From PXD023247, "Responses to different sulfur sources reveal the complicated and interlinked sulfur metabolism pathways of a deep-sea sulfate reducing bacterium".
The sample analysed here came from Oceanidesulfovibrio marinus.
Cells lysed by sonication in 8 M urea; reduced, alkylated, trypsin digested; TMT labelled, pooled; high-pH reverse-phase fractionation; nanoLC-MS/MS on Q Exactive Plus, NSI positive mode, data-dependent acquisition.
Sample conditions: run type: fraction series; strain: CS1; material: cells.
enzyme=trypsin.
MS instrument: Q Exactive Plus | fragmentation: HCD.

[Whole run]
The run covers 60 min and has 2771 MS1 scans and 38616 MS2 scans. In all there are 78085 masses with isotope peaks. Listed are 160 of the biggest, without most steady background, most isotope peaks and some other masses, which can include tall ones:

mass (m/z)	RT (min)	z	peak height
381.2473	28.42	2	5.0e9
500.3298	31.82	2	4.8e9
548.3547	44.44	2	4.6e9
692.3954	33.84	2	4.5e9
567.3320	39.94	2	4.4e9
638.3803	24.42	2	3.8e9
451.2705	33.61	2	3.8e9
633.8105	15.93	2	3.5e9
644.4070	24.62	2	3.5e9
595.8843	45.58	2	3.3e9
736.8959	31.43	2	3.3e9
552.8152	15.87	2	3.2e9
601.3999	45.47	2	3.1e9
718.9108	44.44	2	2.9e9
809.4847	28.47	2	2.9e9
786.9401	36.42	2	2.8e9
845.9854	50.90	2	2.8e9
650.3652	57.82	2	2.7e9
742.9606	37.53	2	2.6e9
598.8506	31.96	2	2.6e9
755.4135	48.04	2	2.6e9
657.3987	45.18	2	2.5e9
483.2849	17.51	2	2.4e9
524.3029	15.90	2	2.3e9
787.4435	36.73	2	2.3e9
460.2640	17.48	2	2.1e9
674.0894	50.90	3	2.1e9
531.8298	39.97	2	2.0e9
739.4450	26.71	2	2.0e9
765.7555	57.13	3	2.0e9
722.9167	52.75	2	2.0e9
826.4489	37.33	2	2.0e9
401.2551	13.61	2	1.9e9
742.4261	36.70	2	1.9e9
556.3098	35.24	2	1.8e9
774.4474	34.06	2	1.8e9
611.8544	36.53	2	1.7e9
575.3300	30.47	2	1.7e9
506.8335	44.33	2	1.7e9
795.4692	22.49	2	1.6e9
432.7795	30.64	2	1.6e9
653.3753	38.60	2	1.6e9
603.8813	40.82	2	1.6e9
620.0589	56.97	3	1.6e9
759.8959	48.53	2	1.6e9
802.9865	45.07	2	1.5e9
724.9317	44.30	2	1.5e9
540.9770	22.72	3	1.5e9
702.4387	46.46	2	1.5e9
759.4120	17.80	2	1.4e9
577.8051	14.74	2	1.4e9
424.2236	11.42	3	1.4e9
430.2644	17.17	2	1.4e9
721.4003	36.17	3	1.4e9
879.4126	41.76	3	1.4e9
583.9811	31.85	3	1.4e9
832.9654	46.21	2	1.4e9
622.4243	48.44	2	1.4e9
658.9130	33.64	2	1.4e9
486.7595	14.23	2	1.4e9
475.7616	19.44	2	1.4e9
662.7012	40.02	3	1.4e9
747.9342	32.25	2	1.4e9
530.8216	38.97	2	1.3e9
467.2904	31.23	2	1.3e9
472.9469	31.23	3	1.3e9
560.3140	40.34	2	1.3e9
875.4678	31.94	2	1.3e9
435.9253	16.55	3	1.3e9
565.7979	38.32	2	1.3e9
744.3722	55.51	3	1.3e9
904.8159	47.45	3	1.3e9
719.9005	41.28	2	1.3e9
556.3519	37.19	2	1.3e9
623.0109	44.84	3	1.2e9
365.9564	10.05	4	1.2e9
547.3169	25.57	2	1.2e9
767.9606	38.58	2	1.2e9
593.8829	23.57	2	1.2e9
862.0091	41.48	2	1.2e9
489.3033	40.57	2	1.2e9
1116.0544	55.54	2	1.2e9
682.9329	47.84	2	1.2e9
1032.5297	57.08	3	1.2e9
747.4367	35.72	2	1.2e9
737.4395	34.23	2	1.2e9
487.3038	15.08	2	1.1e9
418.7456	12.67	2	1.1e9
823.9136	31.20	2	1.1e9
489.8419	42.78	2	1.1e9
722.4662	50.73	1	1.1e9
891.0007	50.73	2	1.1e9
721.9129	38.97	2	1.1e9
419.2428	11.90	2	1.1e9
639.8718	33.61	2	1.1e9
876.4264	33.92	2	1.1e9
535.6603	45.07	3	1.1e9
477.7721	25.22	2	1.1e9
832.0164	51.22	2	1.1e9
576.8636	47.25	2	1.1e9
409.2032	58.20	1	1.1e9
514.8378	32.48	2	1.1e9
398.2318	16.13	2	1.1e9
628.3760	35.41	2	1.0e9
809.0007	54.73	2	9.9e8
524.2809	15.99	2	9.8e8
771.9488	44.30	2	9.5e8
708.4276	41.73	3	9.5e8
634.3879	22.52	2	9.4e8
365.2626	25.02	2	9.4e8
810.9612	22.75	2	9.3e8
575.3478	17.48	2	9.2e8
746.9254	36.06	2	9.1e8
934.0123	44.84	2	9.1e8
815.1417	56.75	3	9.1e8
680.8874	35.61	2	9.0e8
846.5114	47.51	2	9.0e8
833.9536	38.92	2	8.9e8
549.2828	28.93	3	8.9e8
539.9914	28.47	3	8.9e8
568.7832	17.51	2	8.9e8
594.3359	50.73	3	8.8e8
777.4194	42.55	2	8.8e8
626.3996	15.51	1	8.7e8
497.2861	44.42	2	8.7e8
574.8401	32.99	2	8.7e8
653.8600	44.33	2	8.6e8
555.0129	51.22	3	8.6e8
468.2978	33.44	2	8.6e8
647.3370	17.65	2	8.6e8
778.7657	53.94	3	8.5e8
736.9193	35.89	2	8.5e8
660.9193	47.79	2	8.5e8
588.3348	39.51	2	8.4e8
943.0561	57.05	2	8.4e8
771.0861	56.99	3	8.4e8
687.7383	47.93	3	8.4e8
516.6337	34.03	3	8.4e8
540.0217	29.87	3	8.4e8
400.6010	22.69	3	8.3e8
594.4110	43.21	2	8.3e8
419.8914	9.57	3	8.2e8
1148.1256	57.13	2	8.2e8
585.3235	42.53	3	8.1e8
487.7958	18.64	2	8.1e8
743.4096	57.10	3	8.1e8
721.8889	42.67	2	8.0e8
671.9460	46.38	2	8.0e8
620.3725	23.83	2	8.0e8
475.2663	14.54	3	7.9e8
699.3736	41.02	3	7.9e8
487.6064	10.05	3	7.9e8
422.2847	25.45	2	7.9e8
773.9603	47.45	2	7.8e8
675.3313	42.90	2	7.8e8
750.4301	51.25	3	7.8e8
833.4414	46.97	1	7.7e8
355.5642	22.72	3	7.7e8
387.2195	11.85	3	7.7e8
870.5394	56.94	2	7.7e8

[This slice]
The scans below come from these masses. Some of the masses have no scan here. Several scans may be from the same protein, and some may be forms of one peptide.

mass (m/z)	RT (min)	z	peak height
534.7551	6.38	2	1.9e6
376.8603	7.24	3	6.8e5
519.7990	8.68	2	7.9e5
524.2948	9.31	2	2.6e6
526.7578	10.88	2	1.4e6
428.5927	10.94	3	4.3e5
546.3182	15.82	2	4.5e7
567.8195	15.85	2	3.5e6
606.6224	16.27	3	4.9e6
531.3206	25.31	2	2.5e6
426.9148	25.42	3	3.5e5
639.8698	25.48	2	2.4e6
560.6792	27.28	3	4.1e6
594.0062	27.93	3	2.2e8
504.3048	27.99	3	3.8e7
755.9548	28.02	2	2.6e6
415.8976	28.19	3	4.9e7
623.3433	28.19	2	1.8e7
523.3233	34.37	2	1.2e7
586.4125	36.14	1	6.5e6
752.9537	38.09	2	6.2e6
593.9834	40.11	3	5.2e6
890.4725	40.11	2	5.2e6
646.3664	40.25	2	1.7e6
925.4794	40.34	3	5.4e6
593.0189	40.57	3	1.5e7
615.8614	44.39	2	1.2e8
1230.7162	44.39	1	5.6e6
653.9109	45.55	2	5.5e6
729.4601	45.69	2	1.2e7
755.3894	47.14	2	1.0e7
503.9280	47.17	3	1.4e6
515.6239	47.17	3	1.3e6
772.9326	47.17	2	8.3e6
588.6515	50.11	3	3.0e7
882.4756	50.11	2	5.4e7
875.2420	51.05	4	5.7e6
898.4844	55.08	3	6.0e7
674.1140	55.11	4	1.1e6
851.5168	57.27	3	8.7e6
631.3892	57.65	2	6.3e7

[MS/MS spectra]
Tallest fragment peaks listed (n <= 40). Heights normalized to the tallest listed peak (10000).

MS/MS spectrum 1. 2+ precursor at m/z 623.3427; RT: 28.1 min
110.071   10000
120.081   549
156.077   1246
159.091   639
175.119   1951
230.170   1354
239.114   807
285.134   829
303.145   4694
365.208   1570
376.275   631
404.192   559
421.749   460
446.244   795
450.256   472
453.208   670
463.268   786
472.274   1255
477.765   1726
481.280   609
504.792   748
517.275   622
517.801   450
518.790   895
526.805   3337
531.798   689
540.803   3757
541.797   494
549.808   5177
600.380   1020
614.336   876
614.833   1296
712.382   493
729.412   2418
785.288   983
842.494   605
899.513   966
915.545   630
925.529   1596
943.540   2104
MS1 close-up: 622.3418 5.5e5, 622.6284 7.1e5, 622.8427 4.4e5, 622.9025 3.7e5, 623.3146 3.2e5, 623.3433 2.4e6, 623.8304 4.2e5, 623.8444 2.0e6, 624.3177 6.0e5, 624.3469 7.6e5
Assignment: (+229.16)-RVEDLTHF
P(correct): 0.95
Interpreted peaks:
303.145 y2
404.192 y3
517.275 y4
729.412 b4
365.208 b4++
842.494 b5
421.749 b5++
943.540 b6
472.274 b6++
540.803 b7++
285.134 y2-H2O
712.382 b4-NH3
925.529 b6-H2O
463.268 b6-H2O++
531.798 b7-H2O++
915.545 a6
614.336 p-H2O++
614.833 p-NH3++
239.114 int. TH
110.071 imm H
120.081 imm F
230.170 whole tag

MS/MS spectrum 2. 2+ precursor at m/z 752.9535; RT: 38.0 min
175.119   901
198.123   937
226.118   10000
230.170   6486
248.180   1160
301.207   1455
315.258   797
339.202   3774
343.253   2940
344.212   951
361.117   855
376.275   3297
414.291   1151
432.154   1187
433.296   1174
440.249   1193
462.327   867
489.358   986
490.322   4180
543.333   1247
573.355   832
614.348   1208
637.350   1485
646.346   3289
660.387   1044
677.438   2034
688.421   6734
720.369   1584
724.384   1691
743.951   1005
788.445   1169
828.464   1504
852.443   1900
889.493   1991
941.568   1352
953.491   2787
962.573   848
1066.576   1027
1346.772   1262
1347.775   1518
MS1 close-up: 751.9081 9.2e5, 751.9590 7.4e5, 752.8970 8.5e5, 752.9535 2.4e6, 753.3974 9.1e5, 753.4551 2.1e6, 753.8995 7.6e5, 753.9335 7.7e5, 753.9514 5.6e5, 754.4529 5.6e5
Assignment: (+229.16)-ALEGIDSTLK(+229.16)
P(correct): 0.99
Interpreted peaks:
376.275 y1
489.358 y2
677.438 y4
962.573 y7
301.207 b1
414.291 b2
543.333 b3
828.464 b6
743.951 p-H2O++
230.170 whole tag

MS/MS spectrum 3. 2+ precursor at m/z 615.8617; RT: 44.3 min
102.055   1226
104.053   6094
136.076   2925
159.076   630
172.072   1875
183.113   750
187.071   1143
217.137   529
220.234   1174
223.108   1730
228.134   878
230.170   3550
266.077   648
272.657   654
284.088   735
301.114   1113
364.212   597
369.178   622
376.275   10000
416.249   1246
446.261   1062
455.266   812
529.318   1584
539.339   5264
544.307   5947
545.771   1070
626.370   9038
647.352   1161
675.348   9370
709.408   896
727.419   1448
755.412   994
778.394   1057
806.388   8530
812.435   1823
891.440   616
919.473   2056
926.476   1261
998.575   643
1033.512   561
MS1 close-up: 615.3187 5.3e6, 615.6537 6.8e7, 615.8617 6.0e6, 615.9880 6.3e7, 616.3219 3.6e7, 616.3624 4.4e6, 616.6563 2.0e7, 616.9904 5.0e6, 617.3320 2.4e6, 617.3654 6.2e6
Assignment: (+229.16)-GLEPTISAIT
P(correct): 0.90
Interpreted peaks:
529.318 b3
626.370 b4
727.419 b5
998.575 b8
102.055 y1-H2O
709.408 b5-H2O
230.170 whole tag
Probable second peptide in the scan: (+229.16)-WQMMINGESYK(+229.16), charge 3, m/z 615.65; its peaks: y1 376.275, y2 539.339, b2 544.307, b3 675.348, y4 755.412, b4 806.388, y5 812.435, b5 919.473, y6 926.476, b6 1033.512

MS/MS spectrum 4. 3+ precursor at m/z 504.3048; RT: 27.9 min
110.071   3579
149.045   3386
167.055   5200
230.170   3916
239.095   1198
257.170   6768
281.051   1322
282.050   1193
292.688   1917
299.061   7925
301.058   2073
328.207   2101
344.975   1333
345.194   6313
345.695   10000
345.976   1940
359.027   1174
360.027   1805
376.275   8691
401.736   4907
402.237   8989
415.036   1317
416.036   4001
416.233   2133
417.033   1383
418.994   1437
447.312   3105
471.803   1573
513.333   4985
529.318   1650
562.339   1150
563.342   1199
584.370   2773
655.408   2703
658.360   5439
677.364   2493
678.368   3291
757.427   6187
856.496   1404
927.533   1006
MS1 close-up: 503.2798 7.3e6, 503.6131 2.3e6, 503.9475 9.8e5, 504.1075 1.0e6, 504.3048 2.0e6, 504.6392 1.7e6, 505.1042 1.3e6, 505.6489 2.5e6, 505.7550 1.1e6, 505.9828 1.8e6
Assignment: (+229.16)-LADEVVAAHK(+229.16)
P(correct): 0.99
Interpreted peaks:
376.275 y1
513.333 y2
257.170 y2++
584.370 y3
292.688 y3++
655.408 y4
328.207 y4++
529.318 b3
658.360 b4
757.427 b5
856.496 b6
927.533 b7
110.071 imm H
230.170 whole tag

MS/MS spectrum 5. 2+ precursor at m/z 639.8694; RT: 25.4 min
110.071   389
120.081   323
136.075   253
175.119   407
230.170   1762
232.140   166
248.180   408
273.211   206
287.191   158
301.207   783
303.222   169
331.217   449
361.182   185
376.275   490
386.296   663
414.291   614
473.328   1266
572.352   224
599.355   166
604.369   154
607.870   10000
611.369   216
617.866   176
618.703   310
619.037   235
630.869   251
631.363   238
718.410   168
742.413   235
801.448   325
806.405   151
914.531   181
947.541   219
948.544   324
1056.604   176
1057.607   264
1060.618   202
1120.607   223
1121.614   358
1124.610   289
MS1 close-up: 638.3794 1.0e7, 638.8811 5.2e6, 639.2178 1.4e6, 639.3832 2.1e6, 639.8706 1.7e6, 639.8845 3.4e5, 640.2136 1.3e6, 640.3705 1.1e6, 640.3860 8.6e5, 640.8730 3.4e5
Assignment: (+229.16)-AIM(+15.99)NMPK(+229.16)
P(correct): 0.99
Interpreted peaks:
376.275 y1
473.328 y2
604.369 y3
718.410 y4
301.207 b1
414.291 b2
806.405 b5
801.448 y5-CH4SO
914.531 y6-CH4SO
611.369 b4-CH4SO
742.413 b5-CH4SO
273.211 a1
386.296 a2
607.870 p-CH4SO++
630.869 p-H2O++
230.170 whole tag

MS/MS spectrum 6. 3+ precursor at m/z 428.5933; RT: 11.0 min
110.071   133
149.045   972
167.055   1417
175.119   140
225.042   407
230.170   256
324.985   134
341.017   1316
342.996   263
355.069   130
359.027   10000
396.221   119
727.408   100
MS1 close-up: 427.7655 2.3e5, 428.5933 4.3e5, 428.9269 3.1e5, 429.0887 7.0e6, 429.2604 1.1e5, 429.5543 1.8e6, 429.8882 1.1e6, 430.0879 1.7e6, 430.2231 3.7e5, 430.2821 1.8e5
Assignment: AAGK(+229.16)PEAGVVR
P(correct): 0.60
Interpreted peaks:
175.119 y1
727.408 y7
230.170 whole tag

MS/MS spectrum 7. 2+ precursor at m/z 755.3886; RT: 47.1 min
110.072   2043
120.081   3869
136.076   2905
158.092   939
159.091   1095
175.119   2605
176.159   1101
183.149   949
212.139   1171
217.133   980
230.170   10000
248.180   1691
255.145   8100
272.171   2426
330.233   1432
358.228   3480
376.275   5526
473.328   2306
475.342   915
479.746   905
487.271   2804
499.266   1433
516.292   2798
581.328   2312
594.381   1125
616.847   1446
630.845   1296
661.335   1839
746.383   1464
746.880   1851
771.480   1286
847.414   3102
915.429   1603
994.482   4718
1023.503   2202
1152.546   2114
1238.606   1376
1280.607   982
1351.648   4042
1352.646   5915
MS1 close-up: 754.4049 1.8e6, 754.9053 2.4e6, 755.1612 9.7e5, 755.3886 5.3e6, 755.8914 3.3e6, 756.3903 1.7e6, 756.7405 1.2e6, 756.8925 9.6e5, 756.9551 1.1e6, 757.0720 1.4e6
Assignment: (+229.16)-QESSWFPFPR
P(correct): 0.99
Interpreted peaks:
175.119 y1
272.171 y2
516.292 y4
1023.503 y8
1152.546 y9
358.228 b1
487.271 b2
661.335 b4
847.414 b5
994.482 b6
1238.606 b8
158.092 y1-NH3
255.145 y2-NH3
499.266 y4-NH3
330.233 a1
746.383 p-H2O++
746.880 p-NH3++
120.081 imm F
159.091 imm W
230.170 whole tag

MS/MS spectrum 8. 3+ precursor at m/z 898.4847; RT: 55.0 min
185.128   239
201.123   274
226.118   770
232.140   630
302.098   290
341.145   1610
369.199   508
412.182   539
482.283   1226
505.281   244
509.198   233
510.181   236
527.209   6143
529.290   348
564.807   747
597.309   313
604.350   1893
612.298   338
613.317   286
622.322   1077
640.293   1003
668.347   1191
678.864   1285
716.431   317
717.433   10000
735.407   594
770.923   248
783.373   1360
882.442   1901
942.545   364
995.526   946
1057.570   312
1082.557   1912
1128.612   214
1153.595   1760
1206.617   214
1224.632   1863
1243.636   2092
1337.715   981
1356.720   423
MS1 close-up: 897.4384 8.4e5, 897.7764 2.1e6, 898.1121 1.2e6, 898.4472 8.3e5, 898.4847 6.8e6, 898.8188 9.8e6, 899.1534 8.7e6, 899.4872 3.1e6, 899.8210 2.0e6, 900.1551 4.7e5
Assignment: (+229.16)-TSSVLPQDADILAASLVDADLHGR
P(correct): 0.99
Interpreted peaks:
232.140 y2
369.199 y3
482.283 y4
597.309 y5
668.347 y6
783.373 y7
882.442 y8
995.526 y9
1082.557 y10
1153.595 y11
1224.632 y12
1337.715 y13
505.281 b3
604.350 b4
717.433 b5
942.545 b7
1057.570 b8
1128.612 b9
1243.636 b10
1356.720 b11
1206.617 y12-H2O
185.128 int. LA
201.123 int. SL
226.118 int. PQ
302.098 int. DAD
341.145 int. PQD
412.182 int. PQDA
527.209 int. PQDAD
640.293 int. PQDADI

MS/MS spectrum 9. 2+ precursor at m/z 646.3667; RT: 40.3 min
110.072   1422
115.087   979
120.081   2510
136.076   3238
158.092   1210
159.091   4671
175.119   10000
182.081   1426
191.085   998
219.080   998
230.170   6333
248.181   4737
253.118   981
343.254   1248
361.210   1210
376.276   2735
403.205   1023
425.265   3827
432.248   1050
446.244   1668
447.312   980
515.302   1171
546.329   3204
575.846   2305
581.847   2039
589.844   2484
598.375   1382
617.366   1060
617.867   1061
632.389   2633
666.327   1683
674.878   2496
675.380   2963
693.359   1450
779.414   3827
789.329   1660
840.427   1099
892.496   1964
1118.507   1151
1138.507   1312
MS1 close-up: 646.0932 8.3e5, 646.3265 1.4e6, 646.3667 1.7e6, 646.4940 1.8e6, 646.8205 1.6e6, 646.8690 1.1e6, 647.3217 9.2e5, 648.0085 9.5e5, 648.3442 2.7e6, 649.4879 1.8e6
Assignment: (+229.16)-LQLSMSLDR
P(correct): 0.40
Interpreted peaks:
175.119 y1
343.254 b1
158.092 y1-NH3
230.170 whole tag

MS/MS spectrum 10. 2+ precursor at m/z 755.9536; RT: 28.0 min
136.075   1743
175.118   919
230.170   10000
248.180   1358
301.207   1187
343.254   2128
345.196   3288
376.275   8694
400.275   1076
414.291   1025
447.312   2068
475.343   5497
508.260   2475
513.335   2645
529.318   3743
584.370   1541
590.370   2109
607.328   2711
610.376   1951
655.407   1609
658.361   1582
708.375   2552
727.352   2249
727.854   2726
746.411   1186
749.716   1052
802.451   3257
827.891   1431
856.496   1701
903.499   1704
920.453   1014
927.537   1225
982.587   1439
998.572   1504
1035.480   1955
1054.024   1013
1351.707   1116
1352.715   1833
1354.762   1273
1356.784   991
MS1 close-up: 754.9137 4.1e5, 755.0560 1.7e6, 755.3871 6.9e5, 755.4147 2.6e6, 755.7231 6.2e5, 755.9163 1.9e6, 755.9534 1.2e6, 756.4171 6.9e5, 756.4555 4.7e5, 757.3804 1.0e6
Same neutral mass as scan 4, at another charge and at about the same time. Recurring here: scan 4's b3, b4, b6, b7, y1, y2, y3 and y4.
Assignment: (+229.16)-LADEVVAAHK(+229.16)
P(correct): 0.99
Interpreted peaks:
376.275 y1
513.335 y2
584.370 y3
655.407 y4
982.587 y7
343.254 b1
414.291 b2
529.318 b3
658.361 b4
856.496 b6
927.537 b7
998.572 b8
230.170 whole tag
Probable second peptide in the scan: (+229.16)-DYVTPDDVK(+229.16), charge 2, m/z 755.41; its peaks: y2 475.343, b2 508.260, y3 590.370, b3 607.328, b4 708.375, y5 802.451, y6 903.499, b6 920.453, b7 1035.480

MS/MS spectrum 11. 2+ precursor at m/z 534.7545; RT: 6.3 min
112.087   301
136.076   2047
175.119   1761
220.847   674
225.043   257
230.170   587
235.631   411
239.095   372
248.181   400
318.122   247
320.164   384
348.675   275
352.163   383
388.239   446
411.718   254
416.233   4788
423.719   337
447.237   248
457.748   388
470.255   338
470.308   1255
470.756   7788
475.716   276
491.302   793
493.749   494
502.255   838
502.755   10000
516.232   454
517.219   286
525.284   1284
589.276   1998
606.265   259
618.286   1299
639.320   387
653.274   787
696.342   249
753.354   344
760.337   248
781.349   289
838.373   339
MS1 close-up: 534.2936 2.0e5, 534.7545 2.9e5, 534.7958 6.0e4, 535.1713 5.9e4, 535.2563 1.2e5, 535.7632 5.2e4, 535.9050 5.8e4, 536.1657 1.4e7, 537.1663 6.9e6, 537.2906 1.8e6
Assignment: (+229.16)-ADPSM(+15.99)M(+15.99)R
P(correct): 0.90
Interpreted peaks:
175.119 y1
653.274 y5
416.233 b2
589.276 y5-CH4SO
388.239 a2
502.755 p-CH4SO++
112.087 imm R-NH3
230.170 whole tag

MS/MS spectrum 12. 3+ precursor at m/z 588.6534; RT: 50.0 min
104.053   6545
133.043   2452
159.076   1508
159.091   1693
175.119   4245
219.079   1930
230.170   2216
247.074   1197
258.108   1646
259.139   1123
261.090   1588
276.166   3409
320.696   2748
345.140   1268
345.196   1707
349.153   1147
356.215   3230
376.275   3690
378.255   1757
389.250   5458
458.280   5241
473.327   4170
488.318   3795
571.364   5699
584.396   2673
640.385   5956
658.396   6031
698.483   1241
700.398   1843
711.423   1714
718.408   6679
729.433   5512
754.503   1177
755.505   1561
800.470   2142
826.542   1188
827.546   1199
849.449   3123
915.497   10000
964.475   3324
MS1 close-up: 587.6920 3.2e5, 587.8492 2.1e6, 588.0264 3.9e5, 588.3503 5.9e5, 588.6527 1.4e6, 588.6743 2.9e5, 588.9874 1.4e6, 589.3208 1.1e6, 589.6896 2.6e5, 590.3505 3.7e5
Assignment: (+229.16)-DILSAADMETVLTR
P(correct): 0.99
Interpreted peaks:
175.119 y1
276.166 y2
389.250 y3
488.318 y4
718.408 y6
849.449 y7
964.475 y8
345.196 b1
458.280 b2
571.364 b3
658.396 b4
729.433 b5
800.470 b6
915.497 b7
259.139 y2-NH3
700.398 y6-H2O
640.385 b4-H2O
711.423 b5-H2O
159.076 int. SA
219.079 int. DM-CO
247.074 int. DM
258.108 int. AAD
261.090 int. ME
345.140 int. SAAD
104.053 imm M
230.170 whole tag

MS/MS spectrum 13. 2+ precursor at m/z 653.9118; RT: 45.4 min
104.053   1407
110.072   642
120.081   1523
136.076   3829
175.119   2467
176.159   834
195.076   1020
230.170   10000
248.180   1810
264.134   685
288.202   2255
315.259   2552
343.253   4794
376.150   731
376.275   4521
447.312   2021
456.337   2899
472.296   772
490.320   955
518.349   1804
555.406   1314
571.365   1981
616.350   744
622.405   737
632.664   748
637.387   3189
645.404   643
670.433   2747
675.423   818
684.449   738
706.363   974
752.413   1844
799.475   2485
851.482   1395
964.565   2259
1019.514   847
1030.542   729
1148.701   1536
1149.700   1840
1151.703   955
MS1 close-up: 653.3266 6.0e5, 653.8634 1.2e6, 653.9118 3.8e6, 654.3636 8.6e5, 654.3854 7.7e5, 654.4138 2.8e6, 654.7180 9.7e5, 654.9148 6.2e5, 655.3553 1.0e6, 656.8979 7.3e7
Assignment: (+229.16)-ILVDFNK(+229.16)
P(correct): 0.99
Interpreted peaks:
376.275 y1
490.320 y2
637.387 y3
752.413 y4
851.482 y5
964.565 y6
343.253 b1
456.337 b2
555.406 b3
670.433 b4
315.259 a1
120.081 imm F
230.170 whole tag

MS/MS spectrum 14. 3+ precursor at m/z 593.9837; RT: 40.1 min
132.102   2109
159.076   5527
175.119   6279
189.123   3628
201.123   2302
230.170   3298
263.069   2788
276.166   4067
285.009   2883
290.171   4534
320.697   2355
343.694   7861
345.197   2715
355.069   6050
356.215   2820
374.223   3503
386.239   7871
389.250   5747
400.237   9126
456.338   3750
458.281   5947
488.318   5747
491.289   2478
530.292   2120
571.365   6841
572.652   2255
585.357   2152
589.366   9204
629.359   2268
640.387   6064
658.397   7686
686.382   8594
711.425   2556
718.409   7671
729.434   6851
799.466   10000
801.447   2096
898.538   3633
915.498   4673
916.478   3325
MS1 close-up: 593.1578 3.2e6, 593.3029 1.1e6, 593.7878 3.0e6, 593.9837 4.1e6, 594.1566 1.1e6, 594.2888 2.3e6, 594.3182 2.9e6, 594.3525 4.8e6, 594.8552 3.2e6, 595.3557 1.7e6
Relative to scan 12, the neutral mass is about 15.99 Da heavier. Shared peaks include that scan's b4, b5, b7, y1, y2, y3, y4 and y6.
Assignment: (+229.16)-DILSAADM(+15.99)ETVLTR
P(correct): 0.99
Interpreted peaks:
175.119 y1
276.166 y2
389.250 y3
488.318 y4
589.366 y5
718.409 y6
345.197 b1
458.281 b2
571.365 b3
658.397 b4
729.434 b5
915.498 b7
801.447 y7-CH4SO
916.478 y8-CH4SO
640.387 b4-H2O
711.425 b5-H2O
572.652 p-CH4SO+++
159.076 int. SA
201.123 int. LS
263.069 int. DM(+15.99)
230.170 whole tag

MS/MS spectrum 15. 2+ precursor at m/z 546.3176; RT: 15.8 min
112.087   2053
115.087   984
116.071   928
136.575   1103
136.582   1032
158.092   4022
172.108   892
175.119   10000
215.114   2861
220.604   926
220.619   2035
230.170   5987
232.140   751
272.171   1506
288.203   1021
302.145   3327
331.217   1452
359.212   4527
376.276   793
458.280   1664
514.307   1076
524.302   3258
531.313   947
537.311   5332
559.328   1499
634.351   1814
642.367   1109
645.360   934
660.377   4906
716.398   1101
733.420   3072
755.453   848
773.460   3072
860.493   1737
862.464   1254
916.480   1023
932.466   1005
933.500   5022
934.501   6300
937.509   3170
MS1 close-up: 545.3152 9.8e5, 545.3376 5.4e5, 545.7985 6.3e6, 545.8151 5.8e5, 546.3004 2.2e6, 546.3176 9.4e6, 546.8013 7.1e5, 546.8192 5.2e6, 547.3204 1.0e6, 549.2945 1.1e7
Assignment: (+229.16)-EVTTISGR
P(correct): 0.99
Interpreted peaks:
175.119 y1
232.140 y2
634.351 y6
733.420 y7
359.212 b1
458.280 b2
559.328 b3
660.377 b4
773.460 b5
860.493 b6
158.092 y1-NH3
215.114 y2-NH3
302.145 y3-NH3
716.398 y7-NH3
642.367 b4-H2O
755.453 b5-H2O
331.217 a1
537.311 p-H2O++
112.087 imm R-NH3
230.170 whole tag

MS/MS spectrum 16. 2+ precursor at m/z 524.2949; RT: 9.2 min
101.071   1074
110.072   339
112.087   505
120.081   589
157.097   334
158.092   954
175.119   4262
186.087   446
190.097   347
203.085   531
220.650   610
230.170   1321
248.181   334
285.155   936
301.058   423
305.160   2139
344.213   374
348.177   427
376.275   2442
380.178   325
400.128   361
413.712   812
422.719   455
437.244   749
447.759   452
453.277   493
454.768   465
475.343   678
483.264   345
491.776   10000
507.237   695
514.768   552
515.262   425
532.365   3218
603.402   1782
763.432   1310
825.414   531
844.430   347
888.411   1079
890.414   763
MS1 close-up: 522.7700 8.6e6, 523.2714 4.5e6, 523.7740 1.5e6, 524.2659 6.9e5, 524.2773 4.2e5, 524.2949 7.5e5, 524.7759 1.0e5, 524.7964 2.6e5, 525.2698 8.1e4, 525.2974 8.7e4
Assignment: QGVC(+57.02)QVK(+229.16)
P(correct): 0.98
Interpreted peaks:
376.275 y1
475.343 y2
603.402 y3
763.432 y4
186.087 b2
285.155 b3
101.071 a1
158.092 a2
230.170 whole tag

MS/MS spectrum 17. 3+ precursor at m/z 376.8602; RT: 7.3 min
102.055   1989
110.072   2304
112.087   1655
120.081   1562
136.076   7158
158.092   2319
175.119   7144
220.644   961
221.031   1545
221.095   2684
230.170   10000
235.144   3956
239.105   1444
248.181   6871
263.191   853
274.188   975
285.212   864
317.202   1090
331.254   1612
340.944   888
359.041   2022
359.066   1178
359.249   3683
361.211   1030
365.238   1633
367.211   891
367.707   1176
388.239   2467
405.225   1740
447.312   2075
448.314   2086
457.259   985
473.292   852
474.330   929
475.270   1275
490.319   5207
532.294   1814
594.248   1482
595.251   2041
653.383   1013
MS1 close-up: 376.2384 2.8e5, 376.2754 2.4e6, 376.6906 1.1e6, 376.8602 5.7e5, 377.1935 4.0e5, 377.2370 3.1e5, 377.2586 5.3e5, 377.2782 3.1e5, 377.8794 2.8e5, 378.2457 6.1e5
Assignment: not identified

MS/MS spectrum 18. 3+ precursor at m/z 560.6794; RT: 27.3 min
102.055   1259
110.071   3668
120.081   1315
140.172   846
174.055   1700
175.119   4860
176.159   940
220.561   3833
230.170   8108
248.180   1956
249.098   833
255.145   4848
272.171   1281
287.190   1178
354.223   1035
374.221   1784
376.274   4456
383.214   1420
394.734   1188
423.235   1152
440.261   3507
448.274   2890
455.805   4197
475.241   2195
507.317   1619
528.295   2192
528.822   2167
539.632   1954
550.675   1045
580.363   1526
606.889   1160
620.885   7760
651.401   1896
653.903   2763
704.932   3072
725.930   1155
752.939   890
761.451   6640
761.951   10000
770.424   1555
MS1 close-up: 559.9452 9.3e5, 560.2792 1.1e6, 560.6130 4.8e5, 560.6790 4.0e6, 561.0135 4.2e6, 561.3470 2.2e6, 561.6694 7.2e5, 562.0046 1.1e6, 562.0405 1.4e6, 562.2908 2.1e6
Assignment: (+229.16)-GSPGIELK(+229.16)PAPR
P(correct): 0.99
Interpreted peaks:
175.119 y1
272.171 y2
440.261 y4
455.805 y6++
653.903 y10++
287.190 b1
374.221 b2
528.295 b4
770.424 b6
620.885 b8++
704.932 b10++
255.145 y2-NH3
423.235 y4-NH3
102.055 imm E
230.170 whole tag

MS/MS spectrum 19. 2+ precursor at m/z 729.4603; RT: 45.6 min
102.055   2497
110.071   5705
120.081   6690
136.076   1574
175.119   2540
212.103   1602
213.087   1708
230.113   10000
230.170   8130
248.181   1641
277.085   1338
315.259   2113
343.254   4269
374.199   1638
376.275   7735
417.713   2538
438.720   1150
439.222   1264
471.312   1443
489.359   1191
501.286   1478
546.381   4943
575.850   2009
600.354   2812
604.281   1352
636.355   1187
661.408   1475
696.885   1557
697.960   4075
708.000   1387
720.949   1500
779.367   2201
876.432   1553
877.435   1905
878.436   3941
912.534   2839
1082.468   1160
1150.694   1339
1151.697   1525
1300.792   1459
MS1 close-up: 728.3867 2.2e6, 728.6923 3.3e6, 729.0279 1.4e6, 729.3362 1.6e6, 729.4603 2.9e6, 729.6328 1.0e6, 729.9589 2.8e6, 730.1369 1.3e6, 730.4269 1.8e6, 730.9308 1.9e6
Assignment: (+229.16)-IQNLVDAVK(+229.16)
P(correct): 0.99
Interpreted peaks:
376.275 y1
546.381 y3
661.408 y4
343.254 b1
471.312 b2
912.534 b6
315.259 a1
720.949 p-NH3++
230.170 whole tag

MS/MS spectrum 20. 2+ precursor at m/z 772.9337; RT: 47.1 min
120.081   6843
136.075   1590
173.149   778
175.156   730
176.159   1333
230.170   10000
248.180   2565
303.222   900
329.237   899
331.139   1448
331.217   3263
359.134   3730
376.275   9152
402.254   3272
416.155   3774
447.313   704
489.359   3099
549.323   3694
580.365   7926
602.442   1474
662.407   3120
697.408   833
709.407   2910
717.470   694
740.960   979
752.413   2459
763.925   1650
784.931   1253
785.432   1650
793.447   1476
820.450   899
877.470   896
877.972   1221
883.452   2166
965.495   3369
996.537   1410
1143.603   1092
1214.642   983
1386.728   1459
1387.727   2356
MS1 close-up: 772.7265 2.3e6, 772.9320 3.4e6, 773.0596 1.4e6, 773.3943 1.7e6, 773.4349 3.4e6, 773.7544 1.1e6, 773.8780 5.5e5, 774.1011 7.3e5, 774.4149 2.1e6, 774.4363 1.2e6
Assignment: (+229.16)-TAFLMGDGFK(+229.16)
P(correct): 0.99
Interpreted peaks:
376.275 y1
580.365 y3
752.413 y5
883.452 y6
996.537 y7
1143.603 y8
1214.642 y9
331.217 b1
402.254 b2
549.323 b3
662.407 b4
793.447 b5
965.495 b7
303.222 a1
763.925 p-H2O++
120.081 imm F
230.170 whole tag

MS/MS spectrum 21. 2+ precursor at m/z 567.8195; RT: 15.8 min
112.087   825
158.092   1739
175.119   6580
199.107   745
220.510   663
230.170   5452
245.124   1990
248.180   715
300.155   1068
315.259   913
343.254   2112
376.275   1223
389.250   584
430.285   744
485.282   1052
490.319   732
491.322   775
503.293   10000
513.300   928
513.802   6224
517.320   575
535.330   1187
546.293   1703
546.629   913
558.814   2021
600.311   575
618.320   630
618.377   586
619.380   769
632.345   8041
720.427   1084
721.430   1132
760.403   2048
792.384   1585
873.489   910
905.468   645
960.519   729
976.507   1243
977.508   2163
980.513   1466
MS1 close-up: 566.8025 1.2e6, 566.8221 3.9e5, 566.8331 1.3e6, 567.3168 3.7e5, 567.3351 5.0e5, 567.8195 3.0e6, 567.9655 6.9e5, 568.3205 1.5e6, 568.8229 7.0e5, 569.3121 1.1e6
Assignment: (+229.16)-LSSN(+0.98)QISR
P(correct): 0.99
Interpreted peaks:
175.119 y1
503.293 y4
618.320 y5
792.384 y7
343.254 b1
430.285 b2
517.320 b3
632.345 b4
760.403 b5
873.489 b6
960.519 b7
158.092 y1-NH3
245.124 y2-NH3
485.282 y4-H2O
600.311 y5-H2O
315.259 a1
558.814 p-H2O++
112.087 imm R-NH3
230.170 whole tag

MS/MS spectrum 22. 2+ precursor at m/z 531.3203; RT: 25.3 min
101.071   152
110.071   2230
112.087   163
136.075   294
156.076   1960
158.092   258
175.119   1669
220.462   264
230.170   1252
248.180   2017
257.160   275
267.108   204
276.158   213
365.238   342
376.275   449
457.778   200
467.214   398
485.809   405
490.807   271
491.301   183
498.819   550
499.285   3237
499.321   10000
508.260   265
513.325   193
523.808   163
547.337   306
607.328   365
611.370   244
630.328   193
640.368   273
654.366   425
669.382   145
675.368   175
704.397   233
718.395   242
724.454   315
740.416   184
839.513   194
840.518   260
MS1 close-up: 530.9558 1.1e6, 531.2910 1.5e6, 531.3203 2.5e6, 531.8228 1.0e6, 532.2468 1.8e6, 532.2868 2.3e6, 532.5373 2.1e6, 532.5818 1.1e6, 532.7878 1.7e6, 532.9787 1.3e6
Assignment: (+229.16)-GLGM(+15.99)AIVR
P(correct): 0.55
Interpreted peaks:
175.119 y1
675.368 b5
158.092 y1-NH3
257.160 y2-NH3
611.370 b5-CH4SO
724.454 b6-CH4SO
499.321 p-CH4SO++
112.087 imm R-NH3
230.170 whole tag

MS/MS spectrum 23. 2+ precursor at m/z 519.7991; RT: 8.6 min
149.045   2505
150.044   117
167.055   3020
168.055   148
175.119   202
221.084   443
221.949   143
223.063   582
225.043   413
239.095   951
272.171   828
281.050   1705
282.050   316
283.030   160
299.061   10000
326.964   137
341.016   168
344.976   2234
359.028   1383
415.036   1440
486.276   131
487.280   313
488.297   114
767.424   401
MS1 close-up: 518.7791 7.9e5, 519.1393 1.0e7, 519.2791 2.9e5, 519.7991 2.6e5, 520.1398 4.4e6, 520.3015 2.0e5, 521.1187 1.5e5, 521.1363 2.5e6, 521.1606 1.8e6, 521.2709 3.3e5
Assignment: (+229.16)-TLHADPR
P(correct): 0.90
Interpreted peaks:
175.119 y1
272.171 y2
767.424 b5

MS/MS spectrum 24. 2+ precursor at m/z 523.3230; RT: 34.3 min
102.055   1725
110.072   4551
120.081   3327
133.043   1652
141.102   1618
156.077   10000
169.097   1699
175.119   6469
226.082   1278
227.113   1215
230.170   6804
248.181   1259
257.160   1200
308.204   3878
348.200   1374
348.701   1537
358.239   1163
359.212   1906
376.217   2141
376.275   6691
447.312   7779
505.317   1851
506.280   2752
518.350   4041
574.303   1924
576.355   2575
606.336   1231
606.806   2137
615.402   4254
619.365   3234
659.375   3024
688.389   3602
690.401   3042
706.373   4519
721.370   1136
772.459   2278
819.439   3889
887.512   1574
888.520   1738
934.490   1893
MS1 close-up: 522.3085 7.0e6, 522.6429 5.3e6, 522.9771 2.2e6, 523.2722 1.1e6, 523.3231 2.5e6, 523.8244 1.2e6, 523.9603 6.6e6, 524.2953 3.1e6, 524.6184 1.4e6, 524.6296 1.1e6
Assignment: (+229.16)-GLGMAIVR
P(correct): 0.70
Interpreted peaks:
175.119 y1
659.375 b5
772.459 b6
257.160 y2-NH3
230.170 whole tag

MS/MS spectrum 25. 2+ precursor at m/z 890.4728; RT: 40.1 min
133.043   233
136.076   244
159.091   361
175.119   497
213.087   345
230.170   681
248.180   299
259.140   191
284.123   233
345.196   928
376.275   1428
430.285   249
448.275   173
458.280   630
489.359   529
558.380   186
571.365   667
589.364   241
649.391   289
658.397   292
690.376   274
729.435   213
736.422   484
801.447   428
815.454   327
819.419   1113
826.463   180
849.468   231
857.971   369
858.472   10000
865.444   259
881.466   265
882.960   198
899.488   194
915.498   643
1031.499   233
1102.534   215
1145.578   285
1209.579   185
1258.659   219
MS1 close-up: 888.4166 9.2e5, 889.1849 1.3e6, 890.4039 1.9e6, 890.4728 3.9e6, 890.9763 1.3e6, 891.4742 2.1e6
Same neutral mass as scan 14, at another charge and at about the same time. Recurring here: that scan's b1, b2, b3, b4, b5, b7, y1 and y5.
Assignment: (+229.16)-DILSAADM(+15.99)ETVLTR
P(correct): 0.99
Interpreted peaks:
175.119 y1
589.364 y5
865.444 y7
1209.579 y11
345.196 b1
458.280 b2
571.365 b3
658.397 b4
729.435 b5
915.498 b7
259.140 y2-NH3
801.447 y7-CH4SO
1145.578 y11-CH4SO
1258.659 y12-CH4SO
430.285 a2
858.472 p-CH4SO++
881.466 p-H2O++
230.170 whole tag

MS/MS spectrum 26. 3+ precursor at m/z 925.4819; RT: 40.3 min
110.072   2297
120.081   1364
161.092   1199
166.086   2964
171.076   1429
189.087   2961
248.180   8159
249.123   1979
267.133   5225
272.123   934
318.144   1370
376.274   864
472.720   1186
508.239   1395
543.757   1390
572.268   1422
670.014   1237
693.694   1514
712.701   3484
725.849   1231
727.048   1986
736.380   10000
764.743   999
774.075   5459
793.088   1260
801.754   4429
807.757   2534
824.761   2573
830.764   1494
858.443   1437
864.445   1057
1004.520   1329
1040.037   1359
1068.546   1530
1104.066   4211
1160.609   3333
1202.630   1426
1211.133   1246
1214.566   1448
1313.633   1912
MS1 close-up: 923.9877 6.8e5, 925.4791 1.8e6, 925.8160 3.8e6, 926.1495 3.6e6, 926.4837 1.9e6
Assignment: (+229.16)-N(+0.98)GEPTTDAQAALMGTVLTMAGHK(+229.16) selected as M+1
P(correct): 0.50
Lower-ranked matches: (+229.16)-NGEPTTDAQ(+0.98)AALMGTVLTMAGHK(+229.16) selected as M+1 0.05
Interpreted peaks (first sequence):
376.274 y1
110.072 imm H

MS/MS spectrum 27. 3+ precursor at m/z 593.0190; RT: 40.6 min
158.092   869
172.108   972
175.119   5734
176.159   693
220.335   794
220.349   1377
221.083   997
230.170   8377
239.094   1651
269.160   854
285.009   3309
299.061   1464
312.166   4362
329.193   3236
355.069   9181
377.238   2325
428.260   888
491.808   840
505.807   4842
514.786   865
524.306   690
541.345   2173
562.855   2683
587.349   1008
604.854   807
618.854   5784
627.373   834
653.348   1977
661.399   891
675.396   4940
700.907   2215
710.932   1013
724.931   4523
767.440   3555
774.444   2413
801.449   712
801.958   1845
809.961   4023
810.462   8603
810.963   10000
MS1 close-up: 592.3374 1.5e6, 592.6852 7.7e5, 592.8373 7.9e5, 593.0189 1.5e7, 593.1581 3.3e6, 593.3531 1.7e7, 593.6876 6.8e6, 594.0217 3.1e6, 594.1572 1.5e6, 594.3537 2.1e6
Assignment: (+229.16)-FFEK(+229.16)PEIVPGR
P(correct): 0.99
Interpreted peaks:
175.119 y1
329.193 y3
428.260 y4
541.345 y5
767.440 y7
562.855 y8++
627.373 y9++
700.907 y10++
377.238 b1
524.306 b2
653.348 b3
505.807 b4++
618.854 b6++
675.396 b7++
724.931 b8++
158.092 y1-NH3
312.166 y3-NH3
230.170 whole tag

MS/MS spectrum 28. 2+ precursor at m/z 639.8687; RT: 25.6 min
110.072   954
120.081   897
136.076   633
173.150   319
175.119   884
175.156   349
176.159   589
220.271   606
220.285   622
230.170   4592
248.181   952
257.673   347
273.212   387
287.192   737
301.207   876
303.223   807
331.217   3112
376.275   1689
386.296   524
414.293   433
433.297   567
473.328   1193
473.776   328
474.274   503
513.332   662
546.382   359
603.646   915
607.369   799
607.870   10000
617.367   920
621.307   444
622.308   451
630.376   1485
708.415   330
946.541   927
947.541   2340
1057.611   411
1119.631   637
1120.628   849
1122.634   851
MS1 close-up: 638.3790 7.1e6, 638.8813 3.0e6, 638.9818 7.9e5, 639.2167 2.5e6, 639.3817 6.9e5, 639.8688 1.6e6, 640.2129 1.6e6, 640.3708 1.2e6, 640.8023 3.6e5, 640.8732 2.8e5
Assignment: (+229.16)-AIM(+15.99)NMPK(+229.16)
P(correct): 0.30
Lower-ranked matches: (+229.16)-AIMNM(+15.99)PK(+229.16) 0.25
The site of the modification is ambiguous.
Interpreted peaks (first sequence):
376.275 y1
473.328 y2
301.207 b1
414.293 b2
273.212 a1
386.296 a2
607.870 p-CH4SO++
230.170 whole tag

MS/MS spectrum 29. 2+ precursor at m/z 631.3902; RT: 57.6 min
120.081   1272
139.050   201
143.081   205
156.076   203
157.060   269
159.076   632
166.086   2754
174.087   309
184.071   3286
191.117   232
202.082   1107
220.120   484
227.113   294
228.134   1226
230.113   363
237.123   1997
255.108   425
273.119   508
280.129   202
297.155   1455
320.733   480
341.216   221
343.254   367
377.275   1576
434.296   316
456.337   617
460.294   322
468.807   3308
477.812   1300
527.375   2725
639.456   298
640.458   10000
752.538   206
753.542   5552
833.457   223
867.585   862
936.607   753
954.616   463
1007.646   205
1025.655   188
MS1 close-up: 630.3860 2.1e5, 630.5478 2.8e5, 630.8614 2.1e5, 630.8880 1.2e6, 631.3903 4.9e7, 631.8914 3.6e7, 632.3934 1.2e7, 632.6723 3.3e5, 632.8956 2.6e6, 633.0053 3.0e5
Assignment: (+229.16)-LLALINSAAF
P(correct): 0.99
Interpreted peaks:
166.086 y1
237.123 y2
343.254 b1
456.337 b2
527.375 b3
640.458 b4
753.542 b5
867.585 b6
954.616 b7
1025.655 b8
936.607 b7-H2O
1007.646 b8-H2O
143.081 int. AA
159.076 int. SA
174.087 int. NS-CO
184.071 int. NS-H2O
202.082 int. NS
228.134 int. IN
230.113 int. SAA
255.108 int. NSA-H2O
273.119 int. NSA
341.216 int. LIN
120.081 imm F

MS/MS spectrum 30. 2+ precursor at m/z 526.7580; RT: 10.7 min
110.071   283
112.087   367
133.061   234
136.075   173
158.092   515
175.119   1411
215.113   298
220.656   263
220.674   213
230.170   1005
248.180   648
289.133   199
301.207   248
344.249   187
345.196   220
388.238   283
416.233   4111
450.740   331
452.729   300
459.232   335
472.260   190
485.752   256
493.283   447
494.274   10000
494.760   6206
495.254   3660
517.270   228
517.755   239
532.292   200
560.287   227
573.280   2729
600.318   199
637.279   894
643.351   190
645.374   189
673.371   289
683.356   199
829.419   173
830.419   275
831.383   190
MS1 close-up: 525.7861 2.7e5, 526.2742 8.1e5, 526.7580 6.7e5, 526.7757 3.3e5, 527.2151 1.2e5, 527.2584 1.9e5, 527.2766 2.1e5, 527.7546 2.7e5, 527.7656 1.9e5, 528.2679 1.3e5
Compared with scan 11, the neutral mass is about 15.99 Da lighter. Shared peaks include scan 11's b2 and y1. Moved by the same mass: scan 11's y5 to 637.279.
Assignment: (+229.16)-ADPSM(+15.99)MR
P(correct): 0.95
Interpreted peaks:
175.119 y1
637.279 y5
301.207 b1
416.233 b2
600.318 b4
158.092 y1-NH3
289.133 y2-NH3
573.280 y5-CH4SO
683.356 b5-CH4SO
388.238 a2
494.760 p-CH4SO++
517.755 p-H2O++
112.087 imm R-NH3
230.170 whole tag

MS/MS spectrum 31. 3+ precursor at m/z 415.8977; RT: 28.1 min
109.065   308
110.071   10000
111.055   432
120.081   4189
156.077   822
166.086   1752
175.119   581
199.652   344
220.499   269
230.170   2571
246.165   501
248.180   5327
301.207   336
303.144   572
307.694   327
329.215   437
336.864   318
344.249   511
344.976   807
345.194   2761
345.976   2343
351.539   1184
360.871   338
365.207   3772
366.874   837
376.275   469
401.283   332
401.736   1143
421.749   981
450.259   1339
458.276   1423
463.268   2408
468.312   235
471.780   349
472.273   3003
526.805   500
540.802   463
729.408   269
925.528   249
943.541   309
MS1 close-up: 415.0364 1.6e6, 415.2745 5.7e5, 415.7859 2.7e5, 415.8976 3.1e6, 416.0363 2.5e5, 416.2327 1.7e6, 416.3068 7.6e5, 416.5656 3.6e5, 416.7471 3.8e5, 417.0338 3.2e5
Same neutral mass as scan 1, in a different charge state and at about the same time. Shared peaks include scan 1's b4, b4++, b5++, b6, b6++, b7++ and y2.
Assignment: (+229.16)-RVEDLTHF
P(correct): 0.95
Interpreted peaks:
166.086 y1
303.144 y2
307.694 b3++
729.408 b4
365.207 b4++
421.749 b5++
943.541 b6
472.273 b6++
540.802 b7++
468.312 b2-NH3
925.528 b6-H2O
463.268 b6-H2O++
110.071 imm H
120.081 imm F
230.170 whole tag

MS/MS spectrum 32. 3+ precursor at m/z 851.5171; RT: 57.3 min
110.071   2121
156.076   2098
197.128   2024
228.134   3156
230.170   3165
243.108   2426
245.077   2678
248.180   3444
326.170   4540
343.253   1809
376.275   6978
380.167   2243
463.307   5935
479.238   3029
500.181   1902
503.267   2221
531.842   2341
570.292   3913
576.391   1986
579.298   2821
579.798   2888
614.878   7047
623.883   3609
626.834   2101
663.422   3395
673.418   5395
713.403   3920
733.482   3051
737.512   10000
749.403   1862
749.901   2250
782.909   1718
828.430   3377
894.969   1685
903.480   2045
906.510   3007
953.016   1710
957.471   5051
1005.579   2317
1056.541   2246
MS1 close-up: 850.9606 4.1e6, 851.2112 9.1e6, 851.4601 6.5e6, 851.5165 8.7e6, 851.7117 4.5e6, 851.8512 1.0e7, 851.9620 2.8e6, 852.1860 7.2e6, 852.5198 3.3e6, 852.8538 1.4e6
Assignment: (+229.16)-IPLALPVETTVIAVNESISK(+229.16)
P(correct): 0.90
Interpreted peaks:
376.275 y1
463.307 y2
576.391 y3
663.422 y4
906.510 y6
1005.579 y7
343.253 b1
737.512 b5
326.170 int. PVE
230.170 whole tag

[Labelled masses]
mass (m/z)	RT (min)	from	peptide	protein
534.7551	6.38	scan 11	(+229.16)-ADPSM(+15.99)M(+15.99)R	histidine kinase (A0ABX6NH97)
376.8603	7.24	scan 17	unlabelled	-
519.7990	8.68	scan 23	(+229.16)-TLHADPR	Tetratricopeptide repeat protein (A0A6P1ZE75)
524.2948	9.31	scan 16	QGVC(+57.02)QVK(+229.16)	Tetratricopeptide repeat protein (A0A6P1ZE75)
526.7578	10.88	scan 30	(+229.16)-ADPSM(+15.99)MR	histidine kinase (A0ABX6NH97)
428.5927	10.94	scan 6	AAGK(+229.16)PEAGVVR (uncertain)	histidine kinase (A0ABX6NH97), if the peptide is right
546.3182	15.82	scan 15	(+229.16)-EVTTISGR	histidine kinase (A0ABX6NH97)
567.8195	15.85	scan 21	(+229.16)-LSSN(+0.98)QISR	Diguanylate phosphodiesterase (A0A6P1ZLJ6)
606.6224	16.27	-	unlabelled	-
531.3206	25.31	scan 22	(+229.16)-GLGM(+15.99)AIVR (uncertain)	histidine kinase (A0ABX6NH97), if the peptide is right
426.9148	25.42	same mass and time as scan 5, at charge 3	(+229.16)-AIM(+15.99)NMPK(+229.16)	Diguanylate phosphodiesterase (A0A6P1ZLJ6)
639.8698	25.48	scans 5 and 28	(+229.16)-AIM(+15.99)NMPK(+229.16)	Diguanylate phosphodiesterase (A0A6P1ZLJ6)
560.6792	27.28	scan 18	(+229.16)-GSPGIELK(+229.16)PAPR	Tetratricopeptide repeat protein (A0A6P1ZE75)
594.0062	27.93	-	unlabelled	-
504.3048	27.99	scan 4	(+229.16)-LADEVVAAHK(+229.16)	pyrR
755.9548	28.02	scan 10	(+229.16)-LADEVVAAHK(+229.16)	pyrR
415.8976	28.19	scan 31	(+229.16)-RVEDLTHF	Diguanylate phosphodiesterase (A0A6P1ZLJ6)
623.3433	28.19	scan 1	(+229.16)-RVEDLTHF	Diguanylate phosphodiesterase (A0A6P1ZLJ6)
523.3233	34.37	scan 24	(+229.16)-GLGMAIVR (uncertain)	histidine kinase (A0ABX6NH97), if the peptide is right
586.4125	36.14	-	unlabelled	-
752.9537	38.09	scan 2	(+229.16)-ALEGIDSTLK(+229.16)	Tetratricopeptide repeat protein (A0A6P1ZE75)
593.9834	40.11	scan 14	(+229.16)-DILSAADM(+15.99)ETVLTR	pyrR
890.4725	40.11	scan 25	(+229.16)-DILSAADM(+15.99)ETVLTR	pyrR
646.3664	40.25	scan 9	(+229.16)-LQLSMSLDR (only a guess)	Tetratricopeptide repeat protein (A0A6P1ZE75), if the peptide is right
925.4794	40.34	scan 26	(+229.16)-N(+0.98)GEPTTDAQAALMGTVLTMAGHK(+229.16) selected as M+1 (only a guess)	Ldh family oxidoreductase (A0A6P1ZEJ5), if the peptide is right
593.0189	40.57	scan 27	(+229.16)-FFEK(+229.16)PEIVPGR	Diguanylate phosphodiesterase (A0A6P1ZLJ6)
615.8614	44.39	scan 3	(+229.16)-GLEPTISAIT	Ldh family oxidoreductase (A0A6P1ZEJ5)
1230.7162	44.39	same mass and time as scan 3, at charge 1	(+229.16)-GLEPTISAIT	Ldh family oxidoreductase (A0A6P1ZEJ5)
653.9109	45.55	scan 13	(+229.16)-ILVDFNK(+229.16)	Tetratricopeptide repeat protein (A0A6P1ZE75)
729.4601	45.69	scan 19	(+229.16)-IQNLVDAVK(+229.16)	Diguanylate phosphodiesterase (A0A6P1ZLJ6)
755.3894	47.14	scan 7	(+229.16)-QESSWFPFPR	Tetratricopeptide repeat protein (A0A6P1ZE75)
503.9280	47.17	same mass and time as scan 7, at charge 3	(+229.16)-QESSWFPFPR	Tetratricopeptide repeat protein (A0A6P1ZE75)
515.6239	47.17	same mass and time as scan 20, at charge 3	(+229.16)-TAFLMGDGFK(+229.16)	Tetratricopeptide repeat protein (A0A6P1ZE75)
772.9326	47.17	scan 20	(+229.16)-TAFLMGDGFK(+229.16)	Tetratricopeptide repeat protein (A0A6P1ZE75)
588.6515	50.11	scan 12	(+229.16)-DILSAADMETVLTR	pyrR
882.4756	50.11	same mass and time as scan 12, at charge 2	(+229.16)-DILSAADMETVLTR	pyrR
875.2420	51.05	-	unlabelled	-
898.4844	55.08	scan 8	(+229.16)-TSSVLPQDADILAASLVDADLHGR	Ldh family oxidoreductase (A0A6P1ZEJ5)
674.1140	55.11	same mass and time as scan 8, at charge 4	(+229.16)-TSSVLPQDADILAASLVDADLHGR	Ldh family oxidoreductase (A0A6P1ZEJ5)
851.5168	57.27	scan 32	(+229.16)-IPLALPVETTVIAVNESISK(+229.16)	Diguanylate phosphodiesterase (A0A6P1ZLJ6)
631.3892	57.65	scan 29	(+229.16)-LLALINSAAF	Diguanylate phosphodiesterase (A0A6P1ZLJ6)

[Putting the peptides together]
- Scans 1, 5, 19, 21, 27, 29, 31 and 32: 7 peptides of Diguanylate phosphodiesterase (DQK91_01710, A0A6P1ZLJ6). These scans cover residues 88-94, 115-134, 185-193, 203-210, 225-235, 237-244 and 275-284 of its 449 residues. Scan 28 may belong here too.
- Scans 2, 7, 13, 16, 18, 20 and 23: 7 peptides of Tetratricopeptide repeat protein (DQK91_15020, A0A6P1ZE75). These scans cover residues 136-147, 158-164, 290-299, 387-396, 566-572 and 713-729 of its 872 residues. Scan 9 may belong here too.
- Scans 3 and 8: 2 peptides of Ldh family oxidoreductase (DQK91_15650, A0A6P1ZEJ5). These scans cover residues 23-46 and 346-355 of its 355 residues. Scan 26 may belong here too.
- Scans 4, 10, 12, 14 and 25: 2 peptides of Bifunctional protein PyrR (pyrR, A0A6P1ZJS2). These scans cover residues 6-29 of its 177 residues.
- Scans 11, 15 and 30: 2 peptides of histidine kinase (E8L03_09110, A0ABX6NH97). These scans cover residues 512-519 and 585-591 of its 831 residues. Scans 6, 22 and 24 may belong here too.